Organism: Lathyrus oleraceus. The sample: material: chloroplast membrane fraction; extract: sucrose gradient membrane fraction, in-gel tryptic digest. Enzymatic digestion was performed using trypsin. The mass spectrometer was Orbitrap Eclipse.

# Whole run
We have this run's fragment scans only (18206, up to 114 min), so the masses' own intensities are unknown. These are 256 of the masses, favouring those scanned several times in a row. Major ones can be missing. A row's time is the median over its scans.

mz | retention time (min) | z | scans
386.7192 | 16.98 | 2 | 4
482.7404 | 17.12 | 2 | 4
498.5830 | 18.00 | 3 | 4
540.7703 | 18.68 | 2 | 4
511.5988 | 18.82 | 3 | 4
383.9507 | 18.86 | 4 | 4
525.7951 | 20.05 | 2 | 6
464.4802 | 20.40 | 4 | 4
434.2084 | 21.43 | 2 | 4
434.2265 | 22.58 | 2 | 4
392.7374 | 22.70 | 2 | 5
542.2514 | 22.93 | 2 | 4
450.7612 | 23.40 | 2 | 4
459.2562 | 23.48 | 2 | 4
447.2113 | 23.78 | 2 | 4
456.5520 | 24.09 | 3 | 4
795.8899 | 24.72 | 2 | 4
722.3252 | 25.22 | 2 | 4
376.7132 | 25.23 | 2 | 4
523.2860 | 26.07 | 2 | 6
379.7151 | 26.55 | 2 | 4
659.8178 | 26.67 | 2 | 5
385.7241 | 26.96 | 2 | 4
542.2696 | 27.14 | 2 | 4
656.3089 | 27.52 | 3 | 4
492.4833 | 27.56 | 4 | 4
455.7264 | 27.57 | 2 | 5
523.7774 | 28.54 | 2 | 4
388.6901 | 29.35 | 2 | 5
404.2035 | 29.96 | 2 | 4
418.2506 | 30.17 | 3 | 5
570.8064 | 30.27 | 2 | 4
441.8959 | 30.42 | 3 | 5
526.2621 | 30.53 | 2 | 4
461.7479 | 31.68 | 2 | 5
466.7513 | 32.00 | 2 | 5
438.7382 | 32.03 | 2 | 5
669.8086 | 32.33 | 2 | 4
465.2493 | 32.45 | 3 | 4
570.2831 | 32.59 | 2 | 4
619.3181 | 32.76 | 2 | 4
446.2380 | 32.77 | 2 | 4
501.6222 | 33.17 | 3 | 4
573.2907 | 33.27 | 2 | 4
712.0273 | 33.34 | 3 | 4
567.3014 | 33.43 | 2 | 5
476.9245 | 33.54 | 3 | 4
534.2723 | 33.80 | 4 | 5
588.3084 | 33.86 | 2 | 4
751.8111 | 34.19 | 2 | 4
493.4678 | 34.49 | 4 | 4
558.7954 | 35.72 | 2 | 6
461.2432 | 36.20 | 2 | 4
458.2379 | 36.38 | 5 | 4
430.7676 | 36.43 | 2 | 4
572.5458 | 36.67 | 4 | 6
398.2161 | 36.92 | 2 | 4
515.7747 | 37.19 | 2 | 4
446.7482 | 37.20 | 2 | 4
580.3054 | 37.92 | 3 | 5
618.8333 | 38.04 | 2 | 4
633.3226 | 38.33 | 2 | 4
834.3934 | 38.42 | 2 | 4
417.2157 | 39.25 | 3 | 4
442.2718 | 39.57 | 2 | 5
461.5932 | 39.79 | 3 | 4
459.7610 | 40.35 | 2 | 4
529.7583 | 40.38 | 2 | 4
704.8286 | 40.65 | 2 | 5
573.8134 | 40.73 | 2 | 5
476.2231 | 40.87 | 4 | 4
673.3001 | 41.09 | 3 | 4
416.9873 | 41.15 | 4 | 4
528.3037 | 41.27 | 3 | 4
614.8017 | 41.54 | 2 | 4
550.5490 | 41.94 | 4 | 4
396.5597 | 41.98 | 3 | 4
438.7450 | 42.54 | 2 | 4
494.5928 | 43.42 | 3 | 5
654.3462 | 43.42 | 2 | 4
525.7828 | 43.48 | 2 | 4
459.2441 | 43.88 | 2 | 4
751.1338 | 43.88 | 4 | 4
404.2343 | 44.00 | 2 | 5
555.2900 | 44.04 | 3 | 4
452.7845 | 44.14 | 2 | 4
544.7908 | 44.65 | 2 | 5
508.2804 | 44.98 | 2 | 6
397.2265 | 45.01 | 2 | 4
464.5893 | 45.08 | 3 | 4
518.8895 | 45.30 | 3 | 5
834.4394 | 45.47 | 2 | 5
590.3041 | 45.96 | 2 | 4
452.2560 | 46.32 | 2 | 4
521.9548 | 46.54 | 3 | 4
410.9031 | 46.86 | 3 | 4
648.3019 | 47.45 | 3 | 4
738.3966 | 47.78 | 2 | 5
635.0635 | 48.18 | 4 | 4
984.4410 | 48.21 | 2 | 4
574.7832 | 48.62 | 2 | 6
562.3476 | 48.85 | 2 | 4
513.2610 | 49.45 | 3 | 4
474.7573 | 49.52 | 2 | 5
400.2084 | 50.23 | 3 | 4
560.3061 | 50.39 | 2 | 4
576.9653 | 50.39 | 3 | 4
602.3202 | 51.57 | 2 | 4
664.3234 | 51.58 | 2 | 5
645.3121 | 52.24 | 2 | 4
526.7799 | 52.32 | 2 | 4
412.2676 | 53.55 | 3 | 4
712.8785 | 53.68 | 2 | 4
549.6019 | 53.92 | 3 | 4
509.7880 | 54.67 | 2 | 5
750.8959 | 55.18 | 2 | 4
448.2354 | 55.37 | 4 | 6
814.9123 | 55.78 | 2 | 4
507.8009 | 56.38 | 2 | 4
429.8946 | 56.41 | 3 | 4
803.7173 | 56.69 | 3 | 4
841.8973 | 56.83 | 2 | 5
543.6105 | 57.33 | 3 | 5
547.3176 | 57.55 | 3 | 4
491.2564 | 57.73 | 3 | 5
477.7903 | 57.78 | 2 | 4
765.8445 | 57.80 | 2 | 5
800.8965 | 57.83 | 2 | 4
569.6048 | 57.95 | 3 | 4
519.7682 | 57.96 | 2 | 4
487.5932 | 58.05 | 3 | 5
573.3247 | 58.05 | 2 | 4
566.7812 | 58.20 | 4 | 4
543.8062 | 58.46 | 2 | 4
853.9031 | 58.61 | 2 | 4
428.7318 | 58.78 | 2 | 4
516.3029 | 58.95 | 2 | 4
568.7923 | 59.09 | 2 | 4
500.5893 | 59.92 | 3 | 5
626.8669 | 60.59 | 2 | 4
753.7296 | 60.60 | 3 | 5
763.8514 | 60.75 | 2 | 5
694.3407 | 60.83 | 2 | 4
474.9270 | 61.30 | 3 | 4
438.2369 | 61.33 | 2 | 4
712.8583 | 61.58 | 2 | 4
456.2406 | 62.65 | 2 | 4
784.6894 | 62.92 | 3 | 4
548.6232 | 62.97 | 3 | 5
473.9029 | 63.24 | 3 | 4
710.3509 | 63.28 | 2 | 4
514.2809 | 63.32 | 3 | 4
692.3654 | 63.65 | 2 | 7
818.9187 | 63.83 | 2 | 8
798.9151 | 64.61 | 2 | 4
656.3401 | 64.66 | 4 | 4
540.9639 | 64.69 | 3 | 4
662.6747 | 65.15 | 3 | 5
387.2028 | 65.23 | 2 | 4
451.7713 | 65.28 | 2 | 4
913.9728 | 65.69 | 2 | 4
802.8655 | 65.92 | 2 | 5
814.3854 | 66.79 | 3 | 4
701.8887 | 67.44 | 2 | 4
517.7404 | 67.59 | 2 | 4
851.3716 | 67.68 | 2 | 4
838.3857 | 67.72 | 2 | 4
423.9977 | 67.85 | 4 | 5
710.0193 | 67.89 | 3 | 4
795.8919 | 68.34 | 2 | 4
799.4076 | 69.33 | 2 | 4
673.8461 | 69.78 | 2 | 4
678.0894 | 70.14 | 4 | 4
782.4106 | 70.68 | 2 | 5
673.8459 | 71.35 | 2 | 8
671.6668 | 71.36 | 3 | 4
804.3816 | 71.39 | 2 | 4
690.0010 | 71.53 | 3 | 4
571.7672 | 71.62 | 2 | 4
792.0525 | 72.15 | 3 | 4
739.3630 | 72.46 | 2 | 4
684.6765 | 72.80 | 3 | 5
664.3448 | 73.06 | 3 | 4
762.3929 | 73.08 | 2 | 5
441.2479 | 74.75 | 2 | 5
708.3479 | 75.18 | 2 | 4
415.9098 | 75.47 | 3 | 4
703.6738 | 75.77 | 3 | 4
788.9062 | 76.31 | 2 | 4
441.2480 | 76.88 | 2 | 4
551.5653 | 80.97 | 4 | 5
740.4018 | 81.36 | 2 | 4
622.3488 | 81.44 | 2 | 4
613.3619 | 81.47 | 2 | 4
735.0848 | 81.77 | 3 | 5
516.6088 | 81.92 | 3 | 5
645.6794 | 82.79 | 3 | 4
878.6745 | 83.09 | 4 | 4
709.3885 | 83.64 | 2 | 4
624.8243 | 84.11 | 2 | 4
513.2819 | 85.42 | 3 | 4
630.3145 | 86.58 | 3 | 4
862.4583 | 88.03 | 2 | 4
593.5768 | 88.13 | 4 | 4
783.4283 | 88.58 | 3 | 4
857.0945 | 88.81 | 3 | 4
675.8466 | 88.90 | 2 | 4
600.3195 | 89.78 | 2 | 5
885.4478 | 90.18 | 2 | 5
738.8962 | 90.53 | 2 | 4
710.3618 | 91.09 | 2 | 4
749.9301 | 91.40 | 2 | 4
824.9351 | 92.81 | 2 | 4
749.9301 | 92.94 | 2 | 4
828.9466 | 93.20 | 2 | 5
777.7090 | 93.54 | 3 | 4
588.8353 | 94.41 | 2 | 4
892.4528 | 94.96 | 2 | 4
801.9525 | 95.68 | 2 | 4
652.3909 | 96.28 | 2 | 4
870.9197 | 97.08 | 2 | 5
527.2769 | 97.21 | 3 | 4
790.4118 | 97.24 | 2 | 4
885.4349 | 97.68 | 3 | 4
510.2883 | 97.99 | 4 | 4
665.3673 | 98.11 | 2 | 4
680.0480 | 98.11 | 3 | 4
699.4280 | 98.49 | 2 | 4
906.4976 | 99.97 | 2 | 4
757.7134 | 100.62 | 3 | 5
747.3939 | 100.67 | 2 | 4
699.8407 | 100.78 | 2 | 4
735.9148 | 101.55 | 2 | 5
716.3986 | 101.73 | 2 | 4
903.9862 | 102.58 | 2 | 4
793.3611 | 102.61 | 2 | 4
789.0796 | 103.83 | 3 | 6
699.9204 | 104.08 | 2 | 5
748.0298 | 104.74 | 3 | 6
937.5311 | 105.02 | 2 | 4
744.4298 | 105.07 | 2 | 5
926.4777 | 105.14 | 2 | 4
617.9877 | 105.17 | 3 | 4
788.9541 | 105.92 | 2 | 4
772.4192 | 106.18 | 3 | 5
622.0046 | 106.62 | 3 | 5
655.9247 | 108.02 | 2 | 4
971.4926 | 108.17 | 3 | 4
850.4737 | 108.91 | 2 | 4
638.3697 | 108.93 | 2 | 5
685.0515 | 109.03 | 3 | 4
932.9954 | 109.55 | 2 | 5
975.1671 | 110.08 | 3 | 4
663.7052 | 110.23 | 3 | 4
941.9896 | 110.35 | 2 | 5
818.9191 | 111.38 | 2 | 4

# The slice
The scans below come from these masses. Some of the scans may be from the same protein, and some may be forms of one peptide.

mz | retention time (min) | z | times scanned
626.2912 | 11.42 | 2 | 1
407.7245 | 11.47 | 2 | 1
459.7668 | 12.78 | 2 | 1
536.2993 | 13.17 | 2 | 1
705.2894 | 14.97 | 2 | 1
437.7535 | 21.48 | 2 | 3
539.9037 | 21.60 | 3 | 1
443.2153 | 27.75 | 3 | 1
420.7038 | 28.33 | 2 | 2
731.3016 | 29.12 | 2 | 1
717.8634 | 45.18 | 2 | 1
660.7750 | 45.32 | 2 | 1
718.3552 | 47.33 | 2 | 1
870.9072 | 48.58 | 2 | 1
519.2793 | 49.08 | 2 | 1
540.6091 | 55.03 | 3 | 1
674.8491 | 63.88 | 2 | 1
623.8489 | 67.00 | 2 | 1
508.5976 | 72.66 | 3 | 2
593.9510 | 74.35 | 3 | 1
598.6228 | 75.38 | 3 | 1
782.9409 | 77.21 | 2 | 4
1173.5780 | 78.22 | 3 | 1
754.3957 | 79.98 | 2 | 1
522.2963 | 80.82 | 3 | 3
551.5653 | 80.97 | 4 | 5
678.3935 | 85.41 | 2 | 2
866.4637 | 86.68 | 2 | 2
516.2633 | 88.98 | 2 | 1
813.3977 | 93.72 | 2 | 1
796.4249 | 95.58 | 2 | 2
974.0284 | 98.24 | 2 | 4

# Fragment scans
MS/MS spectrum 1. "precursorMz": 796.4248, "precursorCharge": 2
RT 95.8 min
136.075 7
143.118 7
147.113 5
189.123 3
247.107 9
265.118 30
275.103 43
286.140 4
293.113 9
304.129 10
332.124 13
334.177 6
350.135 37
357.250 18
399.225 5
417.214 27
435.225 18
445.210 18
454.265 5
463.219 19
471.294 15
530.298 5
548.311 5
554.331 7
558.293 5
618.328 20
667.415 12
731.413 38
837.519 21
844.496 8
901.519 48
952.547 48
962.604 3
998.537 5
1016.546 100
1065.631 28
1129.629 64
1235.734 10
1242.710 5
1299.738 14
Interpreted peaks:
- Y immonium, 136.075
- y1, 147.113
- a2, 265.118
- b2-18, 275.103
- int IDG, 286.140
- b2, 293.113
- b3-18, 332.124
- int YGL, 334.177
- b3, 350.135
- y3, 357.250
- int GLID, 399.225
- a4, 435.225
- b4-18, 445.210
- y4-17, 454.265
- b4, 463.219
- y4, 471.294
- y5-64, 554.331
- b5-18, 558.293
- y5, 618.328
- y6-64, 667.415
- y6, 731.413
- y8-64, 837.519
- y7, 844.496
- y8, 901.519
- y9-64, 952.547
- y9-18, 998.537
- y9, 1016.546
- y10-64, 1065.631
- y10, 1129.629
- y12-64, 1235.734
- y11, 1242.710
- y12, 1299.738
Peptide call: EYGLIDGIIM(+15.99)NPLK
Confidence: very strong
Competing matches: none in contention

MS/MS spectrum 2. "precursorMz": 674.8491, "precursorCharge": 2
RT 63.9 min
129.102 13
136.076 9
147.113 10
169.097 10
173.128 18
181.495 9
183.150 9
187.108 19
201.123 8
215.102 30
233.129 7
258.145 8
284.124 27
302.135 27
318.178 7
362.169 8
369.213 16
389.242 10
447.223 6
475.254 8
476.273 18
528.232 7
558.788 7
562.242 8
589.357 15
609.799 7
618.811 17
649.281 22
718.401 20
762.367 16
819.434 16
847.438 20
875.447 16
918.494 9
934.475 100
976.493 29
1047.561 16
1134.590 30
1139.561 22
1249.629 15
Interpreted peaks:
- y1-18, 129.102
- y1, 147.113
- int SL-28, 173.128
- a2, 187.108
- int SL, 201.123
- b2, 215.102
- y2-18, 258.145
- b3-18, 284.124
- b3, 302.135
- y3, 389.242
- y4, 476.273
- y10-18(2+), 558.788
- y5, 589.357
- y6, 718.401
- y7, 847.438
- y8, 934.475
- y9, 1047.561
- y10, 1134.590
- y11, 1249.629
Peptide call: VDSLSEELSIEK
Confidence: very strong
Competing matches: none in contention
Probable co-eluting peptide: LPYTLLSDEGNK/2 at m/z 675.35, with y3 318.178, y4 447.223, b4 475.254, y6 649.281, y7 762.367, y8 875.447, y9 976.493, y10 1139.561

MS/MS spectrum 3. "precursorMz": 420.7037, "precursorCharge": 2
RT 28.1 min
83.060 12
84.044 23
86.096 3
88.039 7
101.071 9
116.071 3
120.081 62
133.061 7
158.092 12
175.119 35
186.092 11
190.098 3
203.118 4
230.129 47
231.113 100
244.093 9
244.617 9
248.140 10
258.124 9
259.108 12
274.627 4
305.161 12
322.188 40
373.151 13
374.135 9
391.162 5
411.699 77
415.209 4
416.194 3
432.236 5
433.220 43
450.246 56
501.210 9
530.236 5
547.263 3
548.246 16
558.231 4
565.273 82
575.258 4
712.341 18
Interpreted peaks: none made
Peptide call: unknown

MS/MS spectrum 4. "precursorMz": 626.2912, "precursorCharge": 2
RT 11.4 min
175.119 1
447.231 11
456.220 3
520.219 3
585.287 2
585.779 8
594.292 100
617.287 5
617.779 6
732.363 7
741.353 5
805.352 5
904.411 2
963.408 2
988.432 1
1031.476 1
Interpreted peaks:
- y1, 175.119
- y5, 447.231
- b4-64, 456.220
- b4, 520.219
- prec-64(2+), 594.292
- prec-18(2+), 617.287
- prec-17(2+), 617.779
- y8, 732.363
- b7-64, 741.353
- b7, 805.352
- y11-64, 1031.476
Peptide call: RTM(+15.99)DAVDASGGR
Confidence: strong
Competing matches: none in contention

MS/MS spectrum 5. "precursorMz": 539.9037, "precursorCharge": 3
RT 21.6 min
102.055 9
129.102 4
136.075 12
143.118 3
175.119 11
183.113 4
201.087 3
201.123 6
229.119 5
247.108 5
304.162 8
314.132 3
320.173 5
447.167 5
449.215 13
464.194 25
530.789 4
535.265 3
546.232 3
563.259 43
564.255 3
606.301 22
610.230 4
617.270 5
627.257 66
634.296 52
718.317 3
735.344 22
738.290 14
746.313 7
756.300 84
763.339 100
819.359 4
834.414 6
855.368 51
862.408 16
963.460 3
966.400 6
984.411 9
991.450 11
Interpreted peaks:
- E immonium, 102.055
- Y immonium, 136.075
- y1, 175.119
- int AE, 201.087
- int EV-28, 201.123
- int EV, 229.119
- y2, 304.162
- y4(2+), 314.132
- b2, 320.173
- y3-17, 447.167
- b3, 449.215
- y3, 464.194
- a4, 535.265
- b4-17, 546.232
- b4, 563.259
- a5, 606.301
- y4-17, 610.230
- b5-17, 617.270
- y4, 627.257
- b5, 634.296
- a6, 735.344
- y5-18, 738.290
- b6-17, 746.313
- y5, 756.300
- b6, 763.339
- a7, 834.414
- y6, 855.368
- b7, 862.408
- a8, 963.460
- y7-18, 966.400
- y7, 984.411
- b8, 991.450
Peptide call: RYENAEVEYC(+57.02)ER
Confidence: very strong
Competing matches: none in contention

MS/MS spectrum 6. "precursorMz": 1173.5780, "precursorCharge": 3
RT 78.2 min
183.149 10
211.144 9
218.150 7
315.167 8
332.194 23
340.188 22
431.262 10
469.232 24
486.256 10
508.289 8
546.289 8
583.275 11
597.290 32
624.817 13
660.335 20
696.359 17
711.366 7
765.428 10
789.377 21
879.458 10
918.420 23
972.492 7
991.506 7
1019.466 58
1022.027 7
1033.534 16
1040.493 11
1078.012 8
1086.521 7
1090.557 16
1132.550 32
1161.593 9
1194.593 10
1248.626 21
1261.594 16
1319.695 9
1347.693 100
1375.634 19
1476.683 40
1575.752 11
Interpreted peaks:
- int PL-28, 183.149
- int PL, 211.144
- y2, 218.150
- b4, 315.167
- y3, 332.194
- int PLE, 340.188
- y4, 431.262
- int PLEE, 469.232
- y5, 546.289
- int PEQEV, 583.275
- int PLEEQ, 597.290
- b13(2+), 624.817
- y6, 660.335
- int PLEEQV, 696.359
- b9, 765.428
- y7, 789.377
- y8, 918.420
- b19(2+), 972.492
- y9, 1019.466
- b20(2+), 1022.027
- y19-17(2+), 1078.012
- y19(2+), 1086.521
- y10, 1132.550
- b13, 1248.626
- y11, 1261.594
- a14, 1319.695
- b14, 1347.693
- y12, 1375.634
- y13, 1476.683
- y14, 1575.752
Peptide call: VSAGPGPAKPEQEVPLEEQVTNEITEENDVNAK
Confidence: very strong
Competing matches: none in contention

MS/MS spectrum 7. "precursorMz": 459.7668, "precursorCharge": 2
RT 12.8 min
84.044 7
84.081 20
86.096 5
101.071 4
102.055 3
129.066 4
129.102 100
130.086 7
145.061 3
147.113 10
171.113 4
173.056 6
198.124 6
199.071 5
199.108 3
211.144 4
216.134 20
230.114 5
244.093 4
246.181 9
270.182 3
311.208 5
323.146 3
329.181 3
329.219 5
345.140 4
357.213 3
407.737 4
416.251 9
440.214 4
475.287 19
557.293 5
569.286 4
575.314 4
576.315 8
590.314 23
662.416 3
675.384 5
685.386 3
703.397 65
Interpreted peaks:
- Q-17 immonium, 84.044
- K-17 immonium, 84.081
- L/I immonium, 86.096
- Q immonium, 101.071
- y1-18, 129.102
- y1-17, 130.086
- y1, 147.113
- b2-18, 198.124
- b2-17, 199.108
- b2, 216.134
- int TQ, 230.114
- y2, 246.181
- b3-18, 311.208
- int TQV, 329.181
- b3, 329.219
- int DTQ, 345.140
- y3-17, 357.213
- y7-17(2+), 407.737
- y7(2+), 416.251
- y4, 475.287
- y5, 590.314
- y6-18, 685.386
- y6, 703.397
Peptide call: SKLDTQVK
Confidence: very strong
Competing matches: none in contention

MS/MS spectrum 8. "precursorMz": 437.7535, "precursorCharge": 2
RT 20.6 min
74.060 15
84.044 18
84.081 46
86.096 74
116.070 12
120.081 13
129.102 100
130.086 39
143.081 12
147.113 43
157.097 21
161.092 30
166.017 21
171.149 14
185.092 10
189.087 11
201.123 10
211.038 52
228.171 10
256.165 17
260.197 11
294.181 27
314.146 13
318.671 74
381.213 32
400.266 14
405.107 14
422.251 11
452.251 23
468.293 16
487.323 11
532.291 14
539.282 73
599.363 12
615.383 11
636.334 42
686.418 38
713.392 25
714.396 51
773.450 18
Interpreted peaks:
- a1, 74.060
- Q-17 immonium, 84.044
- K-17 immonium, 84.081
- L/I immonium, 86.096
- y1-18, 129.102
- y1-17, 130.086
- y1, 147.113
- a2, 161.092
- b2, 189.087
- y2, 260.197
- int AQN, 314.146
- y4, 487.323
- y5, 615.383
- y6, 686.418
- y7, 773.450
Peptide call: TSAQNILK
Confidence: very strong
Competing matches: none in contention

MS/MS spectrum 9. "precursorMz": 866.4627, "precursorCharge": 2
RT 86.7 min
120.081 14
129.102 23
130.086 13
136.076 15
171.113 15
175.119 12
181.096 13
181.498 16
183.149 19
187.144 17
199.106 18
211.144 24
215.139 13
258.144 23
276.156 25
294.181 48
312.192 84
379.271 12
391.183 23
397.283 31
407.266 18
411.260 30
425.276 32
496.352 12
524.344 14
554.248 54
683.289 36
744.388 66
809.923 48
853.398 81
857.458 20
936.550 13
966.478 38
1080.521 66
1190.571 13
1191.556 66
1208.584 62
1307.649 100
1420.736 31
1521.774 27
Interpreted peaks:
- y1-18, 129.102
- y1-17, 130.086
- Y immonium, 136.076
- int LG, 171.113
- int PT-18, 181.096
- a2, 183.149
- int TI-28, 187.144
- int PT, 199.106
- b2, 211.144
- int TI, 215.139
- y2-18, 258.144
- y2, 276.156
- b3-18, 294.181
- b3, 312.192
- y3, 391.183
- a4, 397.283
- b4-18, 407.266
- int PTIV, 411.260
- b4, 425.276
- a5, 496.352
- b5, 524.344
- y4, 554.248
- y5, 683.289
- y14(2+), 809.923
- y7, 853.398
- prec-18(2+), 857.458
- b9, 936.550
- y8, 966.478
- y9, 1080.521
- y10-18, 1190.571
- y10-17, 1191.556
- y10, 1208.584
- y11, 1307.649
- y12, 1420.736
- y13, 1521.774
Peptide call: LPTIVQNLGLEYDEK
Confidence: very strong
Competing matches: none in contention

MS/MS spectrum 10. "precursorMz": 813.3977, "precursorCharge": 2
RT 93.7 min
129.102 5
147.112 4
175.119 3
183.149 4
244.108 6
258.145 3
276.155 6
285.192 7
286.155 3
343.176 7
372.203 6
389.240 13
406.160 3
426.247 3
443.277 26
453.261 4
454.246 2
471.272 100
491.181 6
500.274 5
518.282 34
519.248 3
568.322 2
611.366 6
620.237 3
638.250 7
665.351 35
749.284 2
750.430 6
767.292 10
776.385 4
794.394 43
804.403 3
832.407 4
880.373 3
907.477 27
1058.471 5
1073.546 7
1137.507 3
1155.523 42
Interpreted peaks:
- y1-18, 129.102
- y1, 147.112
- int GW, 244.108
- y2-18, 258.145
- y2, 276.155
- int WV, 286.155
- int GWV, 343.176
- b3, 372.203
- y3, 389.240
- int EFE, 406.160
- a4, 443.277
- b4-18, 453.261
- y7(2+), 454.246
- b4, 471.272
- int PC(+47.98)LE, 491.181
- y4-18, 500.274
- y4, 518.282
- int LEFE, 519.248
- b5, 568.322
- int PC(+47.98)LEF, 638.250
- y5, 665.351
- int PC(+47.98)LEFE, 767.292
- y6-18, 776.385
- y6, 794.394
- a7, 804.403
- b7, 832.407
- y7, 907.477
- y8, 1058.471
- y9-18, 1137.507
- y9, 1155.523
Peptide call: KGWVPC(+47.98)LEFELEK
Confidence: strong
Competing matches: none in contention

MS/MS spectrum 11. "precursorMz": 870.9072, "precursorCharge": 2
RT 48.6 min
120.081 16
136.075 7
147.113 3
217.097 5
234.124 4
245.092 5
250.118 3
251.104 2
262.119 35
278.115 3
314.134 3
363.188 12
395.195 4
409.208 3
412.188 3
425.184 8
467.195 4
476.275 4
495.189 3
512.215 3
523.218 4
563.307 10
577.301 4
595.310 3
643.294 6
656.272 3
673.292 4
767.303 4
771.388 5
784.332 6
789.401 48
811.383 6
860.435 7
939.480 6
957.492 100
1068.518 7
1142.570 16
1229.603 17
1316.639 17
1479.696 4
Interpreted peaks:
- F immonium, 120.081
- Y immonium, 136.075
- y1, 147.113
- a2, 234.124
- b2-17, 245.092
- int NY-28, 250.118
- int YS, 251.104
- b2, 262.119
- int NY, 278.115
- int PES, 314.134
- y3, 363.188
- int PAPE, 395.195
- b3, 425.184
- y4, 476.275
- b4-17, 495.189
- b4, 512.215
- y5, 563.307
- int PAPESI, 595.310
- int PESITD, 643.294
- b6, 656.272
- b7-17, 767.303
- y7-18, 771.388
- b7, 784.332
- y7, 789.401
- y8, 860.435
- y9-18, 939.480
- y9, 957.492
- y10-17, 1068.518
- y11, 1142.570
- y12, 1229.603
- y13, 1316.639
- b14, 1479.696
Peptide call: FNYSSGQPAPESITDK
Confidence: very strong
Competing matches: none in contention

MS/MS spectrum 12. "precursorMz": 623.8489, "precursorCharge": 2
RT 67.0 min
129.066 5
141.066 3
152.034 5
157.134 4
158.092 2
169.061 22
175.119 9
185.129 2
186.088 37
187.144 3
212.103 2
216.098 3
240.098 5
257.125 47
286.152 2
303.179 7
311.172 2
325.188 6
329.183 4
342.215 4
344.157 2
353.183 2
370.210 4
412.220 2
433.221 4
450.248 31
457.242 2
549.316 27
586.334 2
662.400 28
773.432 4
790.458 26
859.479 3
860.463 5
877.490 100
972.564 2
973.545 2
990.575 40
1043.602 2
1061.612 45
Interpreted peaks:
- int AL-28, 157.134
- a2, 158.092
- b2-17, 169.061
- y1, 175.119
- int AL, 185.129
- b2, 186.088
- int SQ, 216.098
- b3-17, 240.098
- b3, 257.125
- y2-17, 286.152
- y2, 303.179
- int LSQ-18, 311.172
- int LSQ, 329.183
- a4, 342.215
- b4-17, 353.183
- b4, 370.210
- y3-17, 433.221
- y3, 450.248
- b5, 457.242
- y4, 549.316
- y10-18(2+), 586.334
- y5, 662.400
- y6-17, 773.432
- y6, 790.458
- y7-18, 859.479
- y7-17, 860.463
- y7, 877.490
- y8-18, 972.564
- y8-17, 973.545
- y8, 990.575
- y9-18, 1043.602
- y9, 1061.612
Peptide call: GQALSQLVFQR
Confidence: very strong
Competing matches: none in contention

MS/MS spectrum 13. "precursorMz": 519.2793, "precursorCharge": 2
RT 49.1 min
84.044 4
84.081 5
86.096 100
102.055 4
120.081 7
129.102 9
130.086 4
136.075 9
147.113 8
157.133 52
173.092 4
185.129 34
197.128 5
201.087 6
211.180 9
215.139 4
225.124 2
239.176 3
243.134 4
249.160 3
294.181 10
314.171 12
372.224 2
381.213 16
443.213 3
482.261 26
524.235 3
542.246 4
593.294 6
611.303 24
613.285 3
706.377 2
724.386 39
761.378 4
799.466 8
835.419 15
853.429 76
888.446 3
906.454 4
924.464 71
Interpreted peaks:
- E-18 immonium, 84.044
- K-17 immonium, 84.081
- L/I immonium, 86.096
- E immonium, 102.055
- F immonium, 120.081
- y1-18, 129.102
- y1-17, 130.086
- y1, 147.113
- a2, 157.133
- int AE-28, 173.092
- b2, 185.129
- int AE, 201.087
- int EL-28, 215.139
- int EL-18, 225.124
- int EL, 243.134
- y2, 294.181
- b3, 314.171
- y3, 381.213
- int AELE, 443.213
- y4, 482.261
- y5-18, 593.294
- y5, 611.303
- y6-18, 706.377
- y6, 724.386
- y7-18, 835.419
- y7, 853.429
- y8-18, 906.454
- y8, 924.464
Peptide call: IAELETSFK
Confidence: very strong
Competing matches: none in contention

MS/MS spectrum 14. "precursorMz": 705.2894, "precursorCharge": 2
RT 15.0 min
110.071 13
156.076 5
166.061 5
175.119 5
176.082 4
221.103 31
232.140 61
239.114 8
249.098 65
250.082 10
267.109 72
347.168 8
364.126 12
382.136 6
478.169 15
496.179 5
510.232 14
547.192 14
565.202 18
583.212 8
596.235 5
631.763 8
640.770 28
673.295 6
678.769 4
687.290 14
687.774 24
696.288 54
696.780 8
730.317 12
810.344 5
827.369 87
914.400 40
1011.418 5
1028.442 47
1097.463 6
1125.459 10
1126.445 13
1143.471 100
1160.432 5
Interpreted peaks:
- H immonium, 110.071
- y1, 175.119
- y2, 232.140
- a2, 239.114
- b2-18, 249.098
- b2, 267.109
- y3, 347.168
- b3-18, 364.126
- b3, 382.136
- b4-18, 478.169
- b4, 496.179
- y4, 510.232
- b5-18, 565.202
- b5, 583.212
- int PGYYD, 596.235
- y11-18(2+), 631.763
- y11(2+), 640.770
- y5, 673.295
- prec-18(2+), 696.288
- prec-17(2+), 696.780
- y6, 730.317
- y7-17, 810.344
- y7, 827.369
- y8, 914.400
- y9-17, 1011.418
- y9, 1028.442
- y10-18, 1125.459
- y10-17, 1126.445
- y10, 1143.471
- b10-18, 1160.432
Peptide call: EHN(+0.98)NSPGYYDGR
Confidence: very strong
Competing matches: none in contention

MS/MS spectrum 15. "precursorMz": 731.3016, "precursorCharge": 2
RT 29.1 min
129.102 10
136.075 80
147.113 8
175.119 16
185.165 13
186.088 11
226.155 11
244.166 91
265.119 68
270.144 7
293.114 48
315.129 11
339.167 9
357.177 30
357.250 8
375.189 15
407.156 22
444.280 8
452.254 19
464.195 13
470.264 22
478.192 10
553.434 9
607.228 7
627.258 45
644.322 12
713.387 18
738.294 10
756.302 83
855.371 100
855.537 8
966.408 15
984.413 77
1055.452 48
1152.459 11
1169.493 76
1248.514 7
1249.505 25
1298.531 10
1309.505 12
Relative to scan 5, this peptide measures about 156.10 Da lighter. The peaks in common include scan 5's y1, y3, y4, y5, y6 and y7. Shifted by that mass: that scan's b3 to 293.114 (b2 here), b4 to 407.156 (b3 here), b5 to 478.192 (b4 here), b6 to 607.228 (b5 here).
Interpreted peaks:
- Y immonium, 136.075
- y1, 175.119
- int NA, 186.088
- a2, 265.119
- b2, 293.114
- int ENA, 315.129
- b3, 407.156
- y3, 464.195
- b4, 478.192
- b5, 607.228
- y4, 627.258
- y5-18, 738.294
- y5, 756.302
- y6, 855.371
- y7-18, 966.408
- y7, 984.413
- y8, 1055.452
- y9-17, 1152.459
- y9, 1169.493
- y10, 1298.531
Peptide call: YENAEVEYC(+57.02)ER
Confidence: very strong
Competing matches: none in contention

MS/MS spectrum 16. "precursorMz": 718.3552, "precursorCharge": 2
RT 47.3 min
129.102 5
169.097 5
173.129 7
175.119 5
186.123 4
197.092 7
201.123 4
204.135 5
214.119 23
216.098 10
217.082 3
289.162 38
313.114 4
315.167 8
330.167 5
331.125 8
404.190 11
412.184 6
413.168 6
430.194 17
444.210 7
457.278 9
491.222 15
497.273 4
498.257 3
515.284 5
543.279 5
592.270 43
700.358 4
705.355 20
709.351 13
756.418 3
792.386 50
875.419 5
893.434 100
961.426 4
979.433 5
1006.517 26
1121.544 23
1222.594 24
Interpreted peaks:
- int SI-28, 173.129
- y1, 175.119
- a2, 186.123
- b2-17, 197.092
- int SI, 201.123
- b2, 214.119
- int NT, 216.098
- int TD, 217.082
- y3, 289.162
- int NTD-18, 313.114
- b3, 315.167
- int TDI, 330.167
- int NTD, 331.125
- y4, 404.190
- b4-18, 412.184
- b4-17, 413.168
- b4, 430.194
- int NTDI, 444.210
- y5, 491.222
- a5, 515.284
- b5, 543.279
- y6, 592.270
- y7, 705.355
- prec-18(2+), 709.351
- y8, 792.386
- y9-18, 875.419
- y9, 893.434
- y10, 1006.517
- y11, 1121.544
- y12, 1222.594
Peptide call: VNTDITSITSN(+0.98)GGR
Confidence: very strong
Competing matches: none in contention

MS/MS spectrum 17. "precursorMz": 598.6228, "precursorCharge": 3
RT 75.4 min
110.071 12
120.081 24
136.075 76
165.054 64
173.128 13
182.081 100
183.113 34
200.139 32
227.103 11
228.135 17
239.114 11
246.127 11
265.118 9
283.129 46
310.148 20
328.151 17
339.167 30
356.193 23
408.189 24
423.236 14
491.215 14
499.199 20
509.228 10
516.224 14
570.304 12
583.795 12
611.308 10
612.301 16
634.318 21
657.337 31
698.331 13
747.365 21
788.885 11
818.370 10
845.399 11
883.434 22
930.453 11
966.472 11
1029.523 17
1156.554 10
Interpreted peaks:
- H immonium, 110.071
- F immonium, 120.081
- Y immonium, 136.075
- y1, 182.081
- a2, 200.139
- int PE, 227.103
- b2, 228.135
- int HT, 239.114
- y2-18, 265.118
- y2, 283.129
- int TPE, 328.151
- b3-17, 339.167
- b3, 356.193
- int IAHT, 423.236
- y4-18, 491.215
- b4-17, 499.199
- y4, 509.228
- b4, 516.224
- b10-18(2+), 583.795
- b11-18(2+), 634.318
- b6-18, 698.331
- b13-18(2+), 747.365
- y7, 818.370
- b7-18, 845.399
- b9-18, 1029.523
Peptide call: QVQC(+57.02)ISFIAHTPETY
Confidence: very strong
Competing matches: none in contention

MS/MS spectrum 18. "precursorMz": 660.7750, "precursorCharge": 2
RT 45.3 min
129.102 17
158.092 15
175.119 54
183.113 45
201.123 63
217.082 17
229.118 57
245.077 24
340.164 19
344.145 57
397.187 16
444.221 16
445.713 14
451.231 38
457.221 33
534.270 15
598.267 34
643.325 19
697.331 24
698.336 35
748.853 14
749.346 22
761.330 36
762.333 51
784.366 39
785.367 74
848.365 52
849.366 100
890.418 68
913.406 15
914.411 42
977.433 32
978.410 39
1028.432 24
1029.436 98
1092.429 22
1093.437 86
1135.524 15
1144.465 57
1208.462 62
Interpreted peaks:
- y1-17, 158.092
- y1, 175.119
- a2, 201.123
- b2, 229.118
- b3, 344.145
- y3, 451.231
- y4-64, 534.270
- y4, 598.267
- y5-64, 697.331
- y5, 761.330
- y6-64, 784.366
- y6, 848.365
- y7-64, 913.406
- y8-64, 1028.432
- y8, 1092.429
Peptide call: LDDESYM(+15.99)FER
Confidence: very strong
Competing matches: none in contention

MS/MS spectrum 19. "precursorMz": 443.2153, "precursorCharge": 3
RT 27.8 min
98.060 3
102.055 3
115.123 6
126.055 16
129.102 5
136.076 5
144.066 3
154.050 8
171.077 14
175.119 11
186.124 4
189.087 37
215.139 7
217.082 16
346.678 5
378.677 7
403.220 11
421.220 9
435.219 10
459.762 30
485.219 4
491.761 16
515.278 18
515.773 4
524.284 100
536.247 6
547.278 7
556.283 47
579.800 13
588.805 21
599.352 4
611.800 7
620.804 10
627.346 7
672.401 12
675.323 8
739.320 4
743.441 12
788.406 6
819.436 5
Interpreted peaks:
- E immonium, 102.055
- Y immonium, 136.076
- y1, 175.119
- a2, 189.087
- b2, 217.082
- y5-64(2+), 346.678
- y5(2+), 378.677
- y6-64(2+), 403.220
- y3-64, 421.220
- y6(2+), 435.219
- y7-64(2+), 459.762
- y3, 485.219
- y7(2+), 491.761
- y8-64(2+), 524.284
- y4-64, 536.247
- y8-18(2+), 547.278
- y8(2+), 556.283
- y9-64(2+), 588.805
- y9-18(2+), 611.800
- y9(2+), 620.804
- y5-17, 739.320
Peptide call: SEELIRDM(+15.99)YR
Confidence: very strong
Competing matches: none in contention

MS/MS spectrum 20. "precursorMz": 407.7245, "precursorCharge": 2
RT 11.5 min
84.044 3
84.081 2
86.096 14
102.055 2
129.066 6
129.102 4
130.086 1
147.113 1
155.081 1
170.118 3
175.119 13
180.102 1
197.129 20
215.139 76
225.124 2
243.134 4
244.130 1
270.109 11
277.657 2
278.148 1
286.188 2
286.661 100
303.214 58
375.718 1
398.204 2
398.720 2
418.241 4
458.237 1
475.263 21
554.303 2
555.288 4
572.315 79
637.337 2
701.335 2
Interpreted peaks:
- E-18 immonium, 84.044
- K-17 immonium, 84.081
- L/I immonium, 86.096
- a1, 102.055
- int PG, 155.081
- y1, 175.119
- a2, 215.139
- b2-18, 225.124
- b2, 243.134
- int DK, 244.130
- int PGD, 270.109
- y5-18(2+), 277.657
- y5-17(2+), 278.148
- y2-17, 286.188
- y5(2+), 286.661
- y2, 303.214
- int PGDK, 398.204
- prec-18(2+), 398.720
- y3, 418.241
- y4-17, 458.237
- y4, 475.263
- y5-18, 554.303
- y5-17, 555.288
- y5, 572.315
Peptide call: EIPGDKR
Confidence: very strong
Competing matches: none in contention

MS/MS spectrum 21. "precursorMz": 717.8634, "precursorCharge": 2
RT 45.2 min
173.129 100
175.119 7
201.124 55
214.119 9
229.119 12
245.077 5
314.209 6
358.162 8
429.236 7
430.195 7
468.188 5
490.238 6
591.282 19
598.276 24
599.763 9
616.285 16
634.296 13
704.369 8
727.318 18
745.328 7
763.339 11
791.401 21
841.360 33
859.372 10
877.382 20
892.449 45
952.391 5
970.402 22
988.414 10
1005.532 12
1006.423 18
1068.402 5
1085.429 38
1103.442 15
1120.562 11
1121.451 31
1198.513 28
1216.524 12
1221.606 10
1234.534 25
Relative to scan 16, this peptide measures about 0.98 Da lighter. Recurring here: scan 16's b2, b4 and y1. Moved by the same mass: scan 16's y5 to 490.238, y6 to 591.282, y7 to 704.369, y8 to 791.401, y9 to 892.449.
Interpreted peaks:
- y1, 175.119
- b2, 214.119
- b4, 430.195
- y5, 490.238
- y6, 591.282
- y7, 704.369
- y8, 791.401
- y9, 892.449
- y10, 1005.532
- y11, 1120.562
- y12, 1221.606
Peptide call: VNTDITSITSNGGR
Confidence: very strong
Competing matches: none in contention

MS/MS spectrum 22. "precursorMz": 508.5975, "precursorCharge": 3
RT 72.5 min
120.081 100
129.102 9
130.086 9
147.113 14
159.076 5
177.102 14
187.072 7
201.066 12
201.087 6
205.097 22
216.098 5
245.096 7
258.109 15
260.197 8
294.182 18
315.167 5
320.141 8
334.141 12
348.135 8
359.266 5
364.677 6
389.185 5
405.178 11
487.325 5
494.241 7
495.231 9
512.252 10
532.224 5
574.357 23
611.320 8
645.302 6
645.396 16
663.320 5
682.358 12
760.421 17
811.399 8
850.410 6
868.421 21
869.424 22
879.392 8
Interpreted peaks:
- F immonium, 120.081
- y1-18, 129.102
- y1-17, 130.086
- y1, 147.113
- int GT, 159.076
- int FG-28, 177.102
- int DA, 187.072
- int FG, 205.097
- int SQ, 216.098
- int PM(+15.99), 245.096
- y2, 260.197
- b3-64, 294.182
- int SQV, 315.167
- y3, 359.266
- y4, 487.325
- y5, 574.357
- b6-18, 645.302
- y6, 645.396
- b6, 663.320
- y7, 760.421
- b8, 879.392
Peptide call: LPM(+15.99)FGTTDASQVLK
Confidence: very strong
Competing matches: none in contention

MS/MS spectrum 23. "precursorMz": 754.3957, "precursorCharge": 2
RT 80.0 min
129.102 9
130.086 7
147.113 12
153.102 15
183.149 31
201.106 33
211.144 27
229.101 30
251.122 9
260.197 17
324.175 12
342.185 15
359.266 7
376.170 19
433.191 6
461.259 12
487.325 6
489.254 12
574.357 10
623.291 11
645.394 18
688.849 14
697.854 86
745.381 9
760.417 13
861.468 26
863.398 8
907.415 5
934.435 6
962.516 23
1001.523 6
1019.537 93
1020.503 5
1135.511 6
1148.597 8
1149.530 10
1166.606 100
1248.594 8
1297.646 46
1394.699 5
Compared with scan 22, the neutral mass is about 15.99 Da lighter. Shared peaks include that scan's y1, y2, y3, y4, y5, y6 and y7. Moved by the same mass: that scan's b8 to 863.398.
Interpreted peaks:
- y1-18, 129.102
- y1-17, 130.086
- y1, 147.113
- a2, 183.149
- int PM-28, 201.106
- b2, 211.144
- int PM, 229.101
- y2, 260.197
- b3-18, 324.175
- b3, 342.185
- y3, 359.266
- int PMF, 376.170
- int PMFG, 433.191
- a4, 461.259
- y4, 487.325
- b4, 489.254
- y5, 574.357
- y6, 645.394
- y13-18(2+), 688.849
- y13(2+), 697.854
- y7, 760.417
- y8, 861.468
- b8, 863.398
- b9, 934.435
- y9, 962.516
- y10-18, 1001.523
- y10, 1019.537
- y11-18, 1148.597
- b11, 1149.530
- y11, 1166.606
- b12, 1248.594
- y12, 1297.646
- y13, 1394.699
Peptide call: LPMFGTTDASQVLK
Confidence: very strong
Competing matches: none in contention

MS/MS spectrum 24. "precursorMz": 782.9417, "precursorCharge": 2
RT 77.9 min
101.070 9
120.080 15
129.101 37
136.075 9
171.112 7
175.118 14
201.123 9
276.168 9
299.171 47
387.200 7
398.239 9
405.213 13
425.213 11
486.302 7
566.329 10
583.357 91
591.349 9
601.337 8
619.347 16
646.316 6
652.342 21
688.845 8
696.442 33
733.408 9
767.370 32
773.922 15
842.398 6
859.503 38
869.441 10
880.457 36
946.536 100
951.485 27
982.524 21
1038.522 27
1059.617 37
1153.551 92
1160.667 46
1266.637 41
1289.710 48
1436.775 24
Interpreted peaks:
- F immonium, 120.080
- Y immonium, 136.075
- y1, 175.118
- int LS, 201.123
- b2, 276.168
- b3-18, 387.200
- b3, 405.213
- y4, 486.302
- y5-17, 566.329
- y5, 583.357
- a5, 591.349
- b5-18, 601.337
- b5, 619.347
- y6, 696.442
- y7, 859.503
- b7, 869.441
- y8, 946.536
- b8, 982.524
- y9, 1059.617
- y10, 1160.667
- b11, 1289.710
- y12, 1436.775
Peptide call: KFETLSYLPPLTR
Confidence: very strong
Competing matches: none in contention

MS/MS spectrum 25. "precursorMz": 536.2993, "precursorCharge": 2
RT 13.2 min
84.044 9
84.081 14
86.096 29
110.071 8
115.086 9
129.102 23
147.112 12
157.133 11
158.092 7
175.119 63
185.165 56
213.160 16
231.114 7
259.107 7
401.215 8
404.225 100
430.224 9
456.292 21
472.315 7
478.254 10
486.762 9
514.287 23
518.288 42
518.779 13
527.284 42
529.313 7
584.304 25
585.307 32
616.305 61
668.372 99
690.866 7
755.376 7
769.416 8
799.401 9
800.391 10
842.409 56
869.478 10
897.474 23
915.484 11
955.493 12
Interpreted peaks:
- Q-17 immonium, 84.044
- L/I immonium, 86.096
- y1-17, 158.092
- y1, 175.119
- a2, 185.165
- b2, 213.160
- y3, 404.225
- y7(2+), 430.224
- b4, 456.292
- y8-17(2+), 478.254
- y8(2+), 486.762
- y5, 616.305
- b6, 668.372
- y6-17, 755.376
- b7, 769.416
- y7-17, 842.409
- a8, 869.478
- b8, 897.474
- y8-17, 955.493
Peptide call: VLSRPDTQR
Confidence: very strong
Competing matches: none in contention

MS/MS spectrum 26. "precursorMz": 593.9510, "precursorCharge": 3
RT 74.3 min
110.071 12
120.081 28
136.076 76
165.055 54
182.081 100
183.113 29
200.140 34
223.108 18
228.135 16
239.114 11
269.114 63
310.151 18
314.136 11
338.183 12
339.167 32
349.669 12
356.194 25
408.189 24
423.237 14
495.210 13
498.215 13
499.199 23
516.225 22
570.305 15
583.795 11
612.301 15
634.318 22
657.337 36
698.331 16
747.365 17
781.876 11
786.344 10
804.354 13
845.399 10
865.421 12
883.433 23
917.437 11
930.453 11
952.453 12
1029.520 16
Interpreted peaks:
- H immonium, 110.071
- F immonium, 120.081
- Y immonium, 136.076
- y1, 182.081
- a2, 200.140
- b2, 228.135
- int HT, 239.114
- y2, 269.114
- int AHT, 310.151
- int PES, 314.136
- b3-18, 338.183
- b3-17, 339.167
- b3, 356.194
- int IAHT, 423.237
- y4, 495.210
- b4-18, 498.215
- b4-17, 499.199
- b4, 516.225
- b10-18(2+), 583.795
- b11-18(2+), 634.318
- b6-18, 698.331
- b13-18(2+), 747.365
- y7-18, 786.344
- y7, 804.354
- b7-18, 845.399
- y8, 917.437
- b9-18, 1029.520
Peptide call: QVQC(+57.02)ISFIAHTPESY
Confidence: very strong
Competing matches: none in contention

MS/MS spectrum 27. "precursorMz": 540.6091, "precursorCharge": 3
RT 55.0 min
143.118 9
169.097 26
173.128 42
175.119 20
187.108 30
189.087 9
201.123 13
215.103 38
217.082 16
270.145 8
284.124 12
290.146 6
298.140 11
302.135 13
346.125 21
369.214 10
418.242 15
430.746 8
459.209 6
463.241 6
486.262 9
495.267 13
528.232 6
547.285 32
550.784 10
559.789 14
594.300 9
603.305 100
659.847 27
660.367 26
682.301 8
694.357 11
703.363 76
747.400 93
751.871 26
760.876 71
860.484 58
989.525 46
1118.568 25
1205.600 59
Compared with scan 2, this peptide measures about 271.12 Da heavier. Recurring here: scan 2's b2 and b3. Shifted by that mass: that scan's y1 to 418.242 (y3 here), y3 to 660.367 (y5 here), y4 to 747.400 (y6 here), y5 to 860.484 (y7 here), y6 to 989.525 (y8 here).
Interpreted peaks:
- int SL-28, 173.128
- y1, 175.119
- a2, 187.108
- int SE-28, 189.087
- int SL, 201.123
- b2, 215.103
- int SE, 217.082
- b3-18, 284.124
- y2, 290.146
- b3, 302.135
- int SEE, 346.125
- y3, 418.242
- y7(2+), 430.746
- int LSEE, 459.209
- y8-18(2+), 486.262
- y8(2+), 495.267
- y4, 547.285
- y9-18(2+), 550.784
- y9(2+), 559.789
- y10-18(2+), 594.300
- y10(2+), 603.305
- y11(2+), 659.847
- y5, 660.367
- y12-18(2+), 694.357
- y12(2+), 703.363
- y6, 747.400
- y13-18(2+), 751.871
- y13(2+), 760.876
- y7, 860.484
- y8, 989.525
- y9, 1118.568
- y10, 1205.600
Peptide call: VDSLSEELSIEKDR
Confidence: very strong
Competing matches: none in contention

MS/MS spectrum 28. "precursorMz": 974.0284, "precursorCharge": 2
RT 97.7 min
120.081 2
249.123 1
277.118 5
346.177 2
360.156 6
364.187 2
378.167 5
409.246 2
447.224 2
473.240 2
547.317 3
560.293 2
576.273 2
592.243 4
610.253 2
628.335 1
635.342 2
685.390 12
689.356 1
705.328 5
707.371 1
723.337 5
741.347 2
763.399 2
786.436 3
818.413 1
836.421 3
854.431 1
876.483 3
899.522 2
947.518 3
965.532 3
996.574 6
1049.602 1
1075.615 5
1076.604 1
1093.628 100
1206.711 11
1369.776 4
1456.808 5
Interpreted peaks:
- F immonium, 120.081
- a2, 249.123
- b2, 277.118
- int LSY-18, 346.177
- b3-18, 360.156
- int LSY, 364.187
- b3, 378.167
- int PPLT, 409.246
- b4-18, 473.240
- y10(2+), 547.317
- int PPLTPE, 635.342
- y6, 685.390
- b6-18, 723.337
- b6, 741.347
- y7, 786.436
- b7-18, 836.421
- b7, 854.431
- y8, 899.522
- y9, 996.574
- y10-18, 1075.615
- y10-17, 1076.604
- y10, 1093.628
- y11, 1206.711
- y12, 1369.776
- y13, 1456.808
Peptide call: FETLSYLPPLTPEQLAK
Confidence: very strong
Competing matches: none in contention

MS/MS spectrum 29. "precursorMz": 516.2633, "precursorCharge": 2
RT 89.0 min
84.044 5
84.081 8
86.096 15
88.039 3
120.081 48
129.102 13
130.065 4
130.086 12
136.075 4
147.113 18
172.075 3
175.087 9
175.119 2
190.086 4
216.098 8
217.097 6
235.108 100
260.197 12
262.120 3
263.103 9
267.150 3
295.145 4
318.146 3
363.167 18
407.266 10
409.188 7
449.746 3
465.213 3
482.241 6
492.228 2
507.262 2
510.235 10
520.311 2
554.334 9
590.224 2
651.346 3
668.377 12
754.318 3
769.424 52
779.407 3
Interpreted peaks:
- K-17 immonium, 84.081
- L/I immonium, 86.096
- a1, 88.039
- F immonium, 120.081
- y1-18, 129.102
- y1-17, 130.086
- y1, 147.113
- int TN, 216.098
- a2, 235.108
- y2, 260.197
- int NF, 262.120
- b2, 263.103
- int FF-28, 267.150
- int FF, 295.145
- int FTN, 363.167
- y3, 407.266
- int NFF, 409.188
- y7-18(2+), 449.746
- prec-18(2+), 507.262
- int FTNF, 510.235
- y4, 554.334
- y5-17, 651.346
- y5, 668.377
- b6-18, 754.318
- y6, 769.424
Peptide call: DFTNFFIK
Confidence: very strong
Competing matches: none in contention

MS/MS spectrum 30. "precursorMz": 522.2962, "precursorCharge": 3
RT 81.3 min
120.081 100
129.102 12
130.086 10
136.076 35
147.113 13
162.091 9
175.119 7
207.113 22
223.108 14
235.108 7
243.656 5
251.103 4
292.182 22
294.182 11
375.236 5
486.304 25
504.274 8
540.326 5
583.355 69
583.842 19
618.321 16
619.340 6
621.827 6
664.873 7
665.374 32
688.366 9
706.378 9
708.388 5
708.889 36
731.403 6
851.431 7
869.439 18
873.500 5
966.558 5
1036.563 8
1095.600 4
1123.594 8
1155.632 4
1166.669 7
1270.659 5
Same neutral mass as scan 24, in a different charge state, but 3 min later. Recurring here: that scan's b5, b7, y1, y4 and y5.
Interpreted peaks:
- F immonium, 120.081
- Y immonium, 136.076
- y1, 175.119
- int SY-28, 223.108
- y4(2+), 243.656
- int SY, 251.103
- y5(2+), 292.182
- y4, 486.304
- y5, 583.355
- b5, 619.340
- b6-18, 688.366
- b6, 706.378
- b7-18, 851.431
- b7, 869.439
Peptide call: KFETLSYLPPLTR
Confidence: very strong
Competing matches: none in contention

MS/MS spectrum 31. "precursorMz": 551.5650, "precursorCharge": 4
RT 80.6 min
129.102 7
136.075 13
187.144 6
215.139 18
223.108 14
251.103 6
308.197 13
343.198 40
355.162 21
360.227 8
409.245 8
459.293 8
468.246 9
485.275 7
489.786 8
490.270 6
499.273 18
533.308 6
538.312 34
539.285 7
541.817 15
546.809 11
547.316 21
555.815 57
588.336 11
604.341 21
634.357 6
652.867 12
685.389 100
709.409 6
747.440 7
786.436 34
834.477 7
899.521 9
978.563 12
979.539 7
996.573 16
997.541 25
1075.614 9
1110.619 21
Against scan 28, this peptide measures about 256.19 Da heavier. Shared peaks include that scan's y6, y7, y8, y9 and y10(2+). Shifted by that mass: scan 28's b2 to 533.308 (b4 here), b3 to 634.357 (b5 here), b6 to 997.541 (b8 here), b7 to 1110.619 (b9 here).
Interpreted peaks:
- b2(2+), 129.102
- Y immonium, 136.075
- int TL-28, 187.144
- int TL, 215.139
- int SY-28, 223.108
- int SY, 251.103
- int LPP, 308.197
- y6(2+), 343.198
- int PEQ, 355.162
- int PPLT, 409.245
- y4, 459.293
- int PEQL, 468.246
- y9-18(2+), 489.786
- b8-18(2+), 490.270
- b8(2+), 499.273
- b4, 533.308
- y10-18(2+), 538.312
- int PEQLA, 539.285
- b9-18(2+), 546.809
- y10(2+), 547.316
- b9(2+), 555.815
- y5, 588.336
- b10(2+), 604.341
- b5, 634.357
- b11(2+), 652.867
- y6, 685.389
- b12(2+), 709.409
- b6, 747.440
- y7, 786.436
- b7, 834.477
- y8, 899.521
- y9-18, 978.563
- y9, 996.573
- b8, 997.541
- y10-18, 1075.614
- b9, 1110.619
Peptide call: KKFETLSYLPPLTPEQLAK
Confidence: very strong
Competing matches: none in contention

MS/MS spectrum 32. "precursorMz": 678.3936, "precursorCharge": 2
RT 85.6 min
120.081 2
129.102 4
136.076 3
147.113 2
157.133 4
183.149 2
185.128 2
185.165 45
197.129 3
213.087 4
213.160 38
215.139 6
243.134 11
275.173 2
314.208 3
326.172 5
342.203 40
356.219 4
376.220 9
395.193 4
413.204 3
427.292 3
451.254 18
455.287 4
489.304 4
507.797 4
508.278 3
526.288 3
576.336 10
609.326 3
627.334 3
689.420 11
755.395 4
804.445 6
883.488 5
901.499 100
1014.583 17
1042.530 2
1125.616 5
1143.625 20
Interpreted peaks:
- y1-18, 129.102
- y1, 147.113
- a2, 185.165
- int LT-18, 197.129
- int PD, 213.087
- b2, 213.160
- int LT, 215.139
- int LE, 243.134
- y2, 275.173
- a3, 314.208
- int LPD, 326.172
- b3, 342.203
- int LEL, 356.219
- y3, 376.220
- int PDIS, 413.204
- a4, 427.292
- y8(2+), 451.254
- b4, 455.287
- y4, 489.304
- y9(2+), 507.797
- int PDISL, 526.288
- y5, 576.336
- int PDISLT, 627.334
- y6, 689.420
- y7, 804.445
- y8-18, 883.488
- y8, 901.499
- y9, 1014.583
- y10-18, 1125.616
- y10, 1143.625
Peptide call: VLELPDISLTQK
Confidence: very strong
Competing matches: none in contention

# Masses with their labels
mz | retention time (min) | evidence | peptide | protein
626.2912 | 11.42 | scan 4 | RTM(+15.99)DAVDASGGR | Iron-sulfur cluster biosynthesis family protein (A0A9D4Y1R8)
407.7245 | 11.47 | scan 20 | EIPGDKR | Inactive ATP-dependent zinc metalloprotease FTSHI 1 (A0A9D4VH19)
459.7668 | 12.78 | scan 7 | SKLDTQVK | Uncharacterized protein (A0A9D5BMM8)
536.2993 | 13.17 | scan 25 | VLSRPDTQR | Prohibitin (A0A9D4X0K8)
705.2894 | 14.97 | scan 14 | EHN(+0.98)NSPGYYDGR | a variant or close relative of RBCS2
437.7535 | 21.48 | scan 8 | TSAQNILK | Tetrapyrrole-binding protein (A0A9D4ZYK1)
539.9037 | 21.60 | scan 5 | RYENAEVEYC(+57.02)ER | Inactive ATP-dependent zinc metalloprotease FTSHI 1 (A0A9D4VH19)
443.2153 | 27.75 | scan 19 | SEELIRDM(+15.99)YR | Inactive ATP-dependent zinc metalloprotease FTSHI 1 (A0A9D4VH19)
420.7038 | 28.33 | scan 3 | unlabelled | -
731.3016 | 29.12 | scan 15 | YENAEVEYC(+57.02)ER | Inactive ATP-dependent zinc metalloprotease FTSHI 1 (A0A9D4VH19)
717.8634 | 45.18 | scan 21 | VNTDITSITSNGGR | RBCS2 (or a close relative)
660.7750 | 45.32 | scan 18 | LDDESYM(+15.99)FER | Inactive ATP-dependent zinc metalloprotease FTSHI 1 (A0A9D4VH19)
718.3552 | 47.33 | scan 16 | VNTDITSITSN(+0.98)GGR | RBCS2 (or a close relative)
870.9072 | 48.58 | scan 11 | FNYSSGQPAPESITDK | PGMP
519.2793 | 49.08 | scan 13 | IAELETSFK | GrpE protein homolog (A0A9D4XVC0)
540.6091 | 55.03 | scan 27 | VDSLSEELSIEKDR | GrpE protein homolog (A0A9D4XVC0)
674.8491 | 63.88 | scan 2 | VDSLSEELSIEK | GrpE protein homolog (A0A9D4XVC0)
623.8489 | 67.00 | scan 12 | GQALSQLVFQR | Inactive ATP-dependent zinc metalloprotease FTSHI 1 (A0A9D4VH19)
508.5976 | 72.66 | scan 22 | LPM(+15.99)FGTTDASQVLK | RBCS2 (or a close relative)
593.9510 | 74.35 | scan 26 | QVQC(+57.02)ISFIAHTPESY | RBCS2 (or a close relative)
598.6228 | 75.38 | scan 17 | QVQC(+57.02)ISFIAHTPETY | a variant or close relative of RBCS2
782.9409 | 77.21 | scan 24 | KFETLSYLPPLTR | RBCS2 (or a close relative)
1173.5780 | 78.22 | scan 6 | VSAGPGPAKPEQEVPLEEQVTNEITEENDVNAK | GrpE protein homolog (A0A9D4XVC0)
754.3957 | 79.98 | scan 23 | LPMFGTTDASQVLK | RBCS2 (or a close relative)
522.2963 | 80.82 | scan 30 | KFETLSYLPPLTR | RBCS2 (or a close relative)
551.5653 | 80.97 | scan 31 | KKFETLSYLPPLTPEQLAK | a variant or close relative of RBCS2
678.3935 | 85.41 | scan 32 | VLELPDISLTQK | Iron-sulfur cluster biosynthesis family protein (A0A9D4Y1R8)
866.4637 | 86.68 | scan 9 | LPTIVQNLGLEYDEK | Prohibitin (A0A9D4X0K8)
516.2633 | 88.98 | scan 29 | DFTNFFIK | Tetrapyrrole-binding protein (A0A9D4ZYK1)
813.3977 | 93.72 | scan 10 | KGWVPC(+47.98)LEFELEK | RBCS2 (or a close relative)
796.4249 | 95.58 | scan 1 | EYGLIDGIIM(+15.99)NPLK | ATP-dependent Clp protease proteolytic subunit (A0A9D5AB12)
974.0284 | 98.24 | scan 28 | FETLSYLPPLTPEQLAK | a variant or close relative of RBCS2

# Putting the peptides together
- Scans 2, 6, 13 and 27: 4 peptides of GrpE protein homolog (KIW84_032845, A0A9D4XVC0). These scans cover residues 128-136, 149-162 and 293-325 of its 329 residues.
- Scans 4 and 32: 2 peptides of Iron-sulfur cluster biosynthesis family protein (KIW84_035019, A0A9D4Y1R8). These scans cover residues 77-88 and 454-465 of its 512 residues.
- Scans 5, 12, 15, 18, 19 and 20: 6 peptides of Inactive ATP-dependent zinc metalloprotease FTSHI 1 (KIW84_070709, A0A9D4VH19). These scans cover residues 194-200, 689-700, 707-727 and 830-839 of its 912 residues.
- Scans 8 and 29: 2 peptides of Tetrapyrrole-binding protein (KIW84_075813, A0A9D4ZYK1). These scans cover residues 154-161 and 244-251 of its 256 residues.
- Scans 9 and 25: 2 peptides of Prohibitin (KIW84_056413, A0A9D4X0K8). These scans cover residues 99-122 of its 279 residues.
- Scans 10, 14, 16, 17, 21, 22, 23, 24, 26, 28, 30 and 31: 9 peptides of Ribulose bisphosphate carboxylase small subunit, chloroplastic 2 (RBCS2, P00869) or of its close relatives.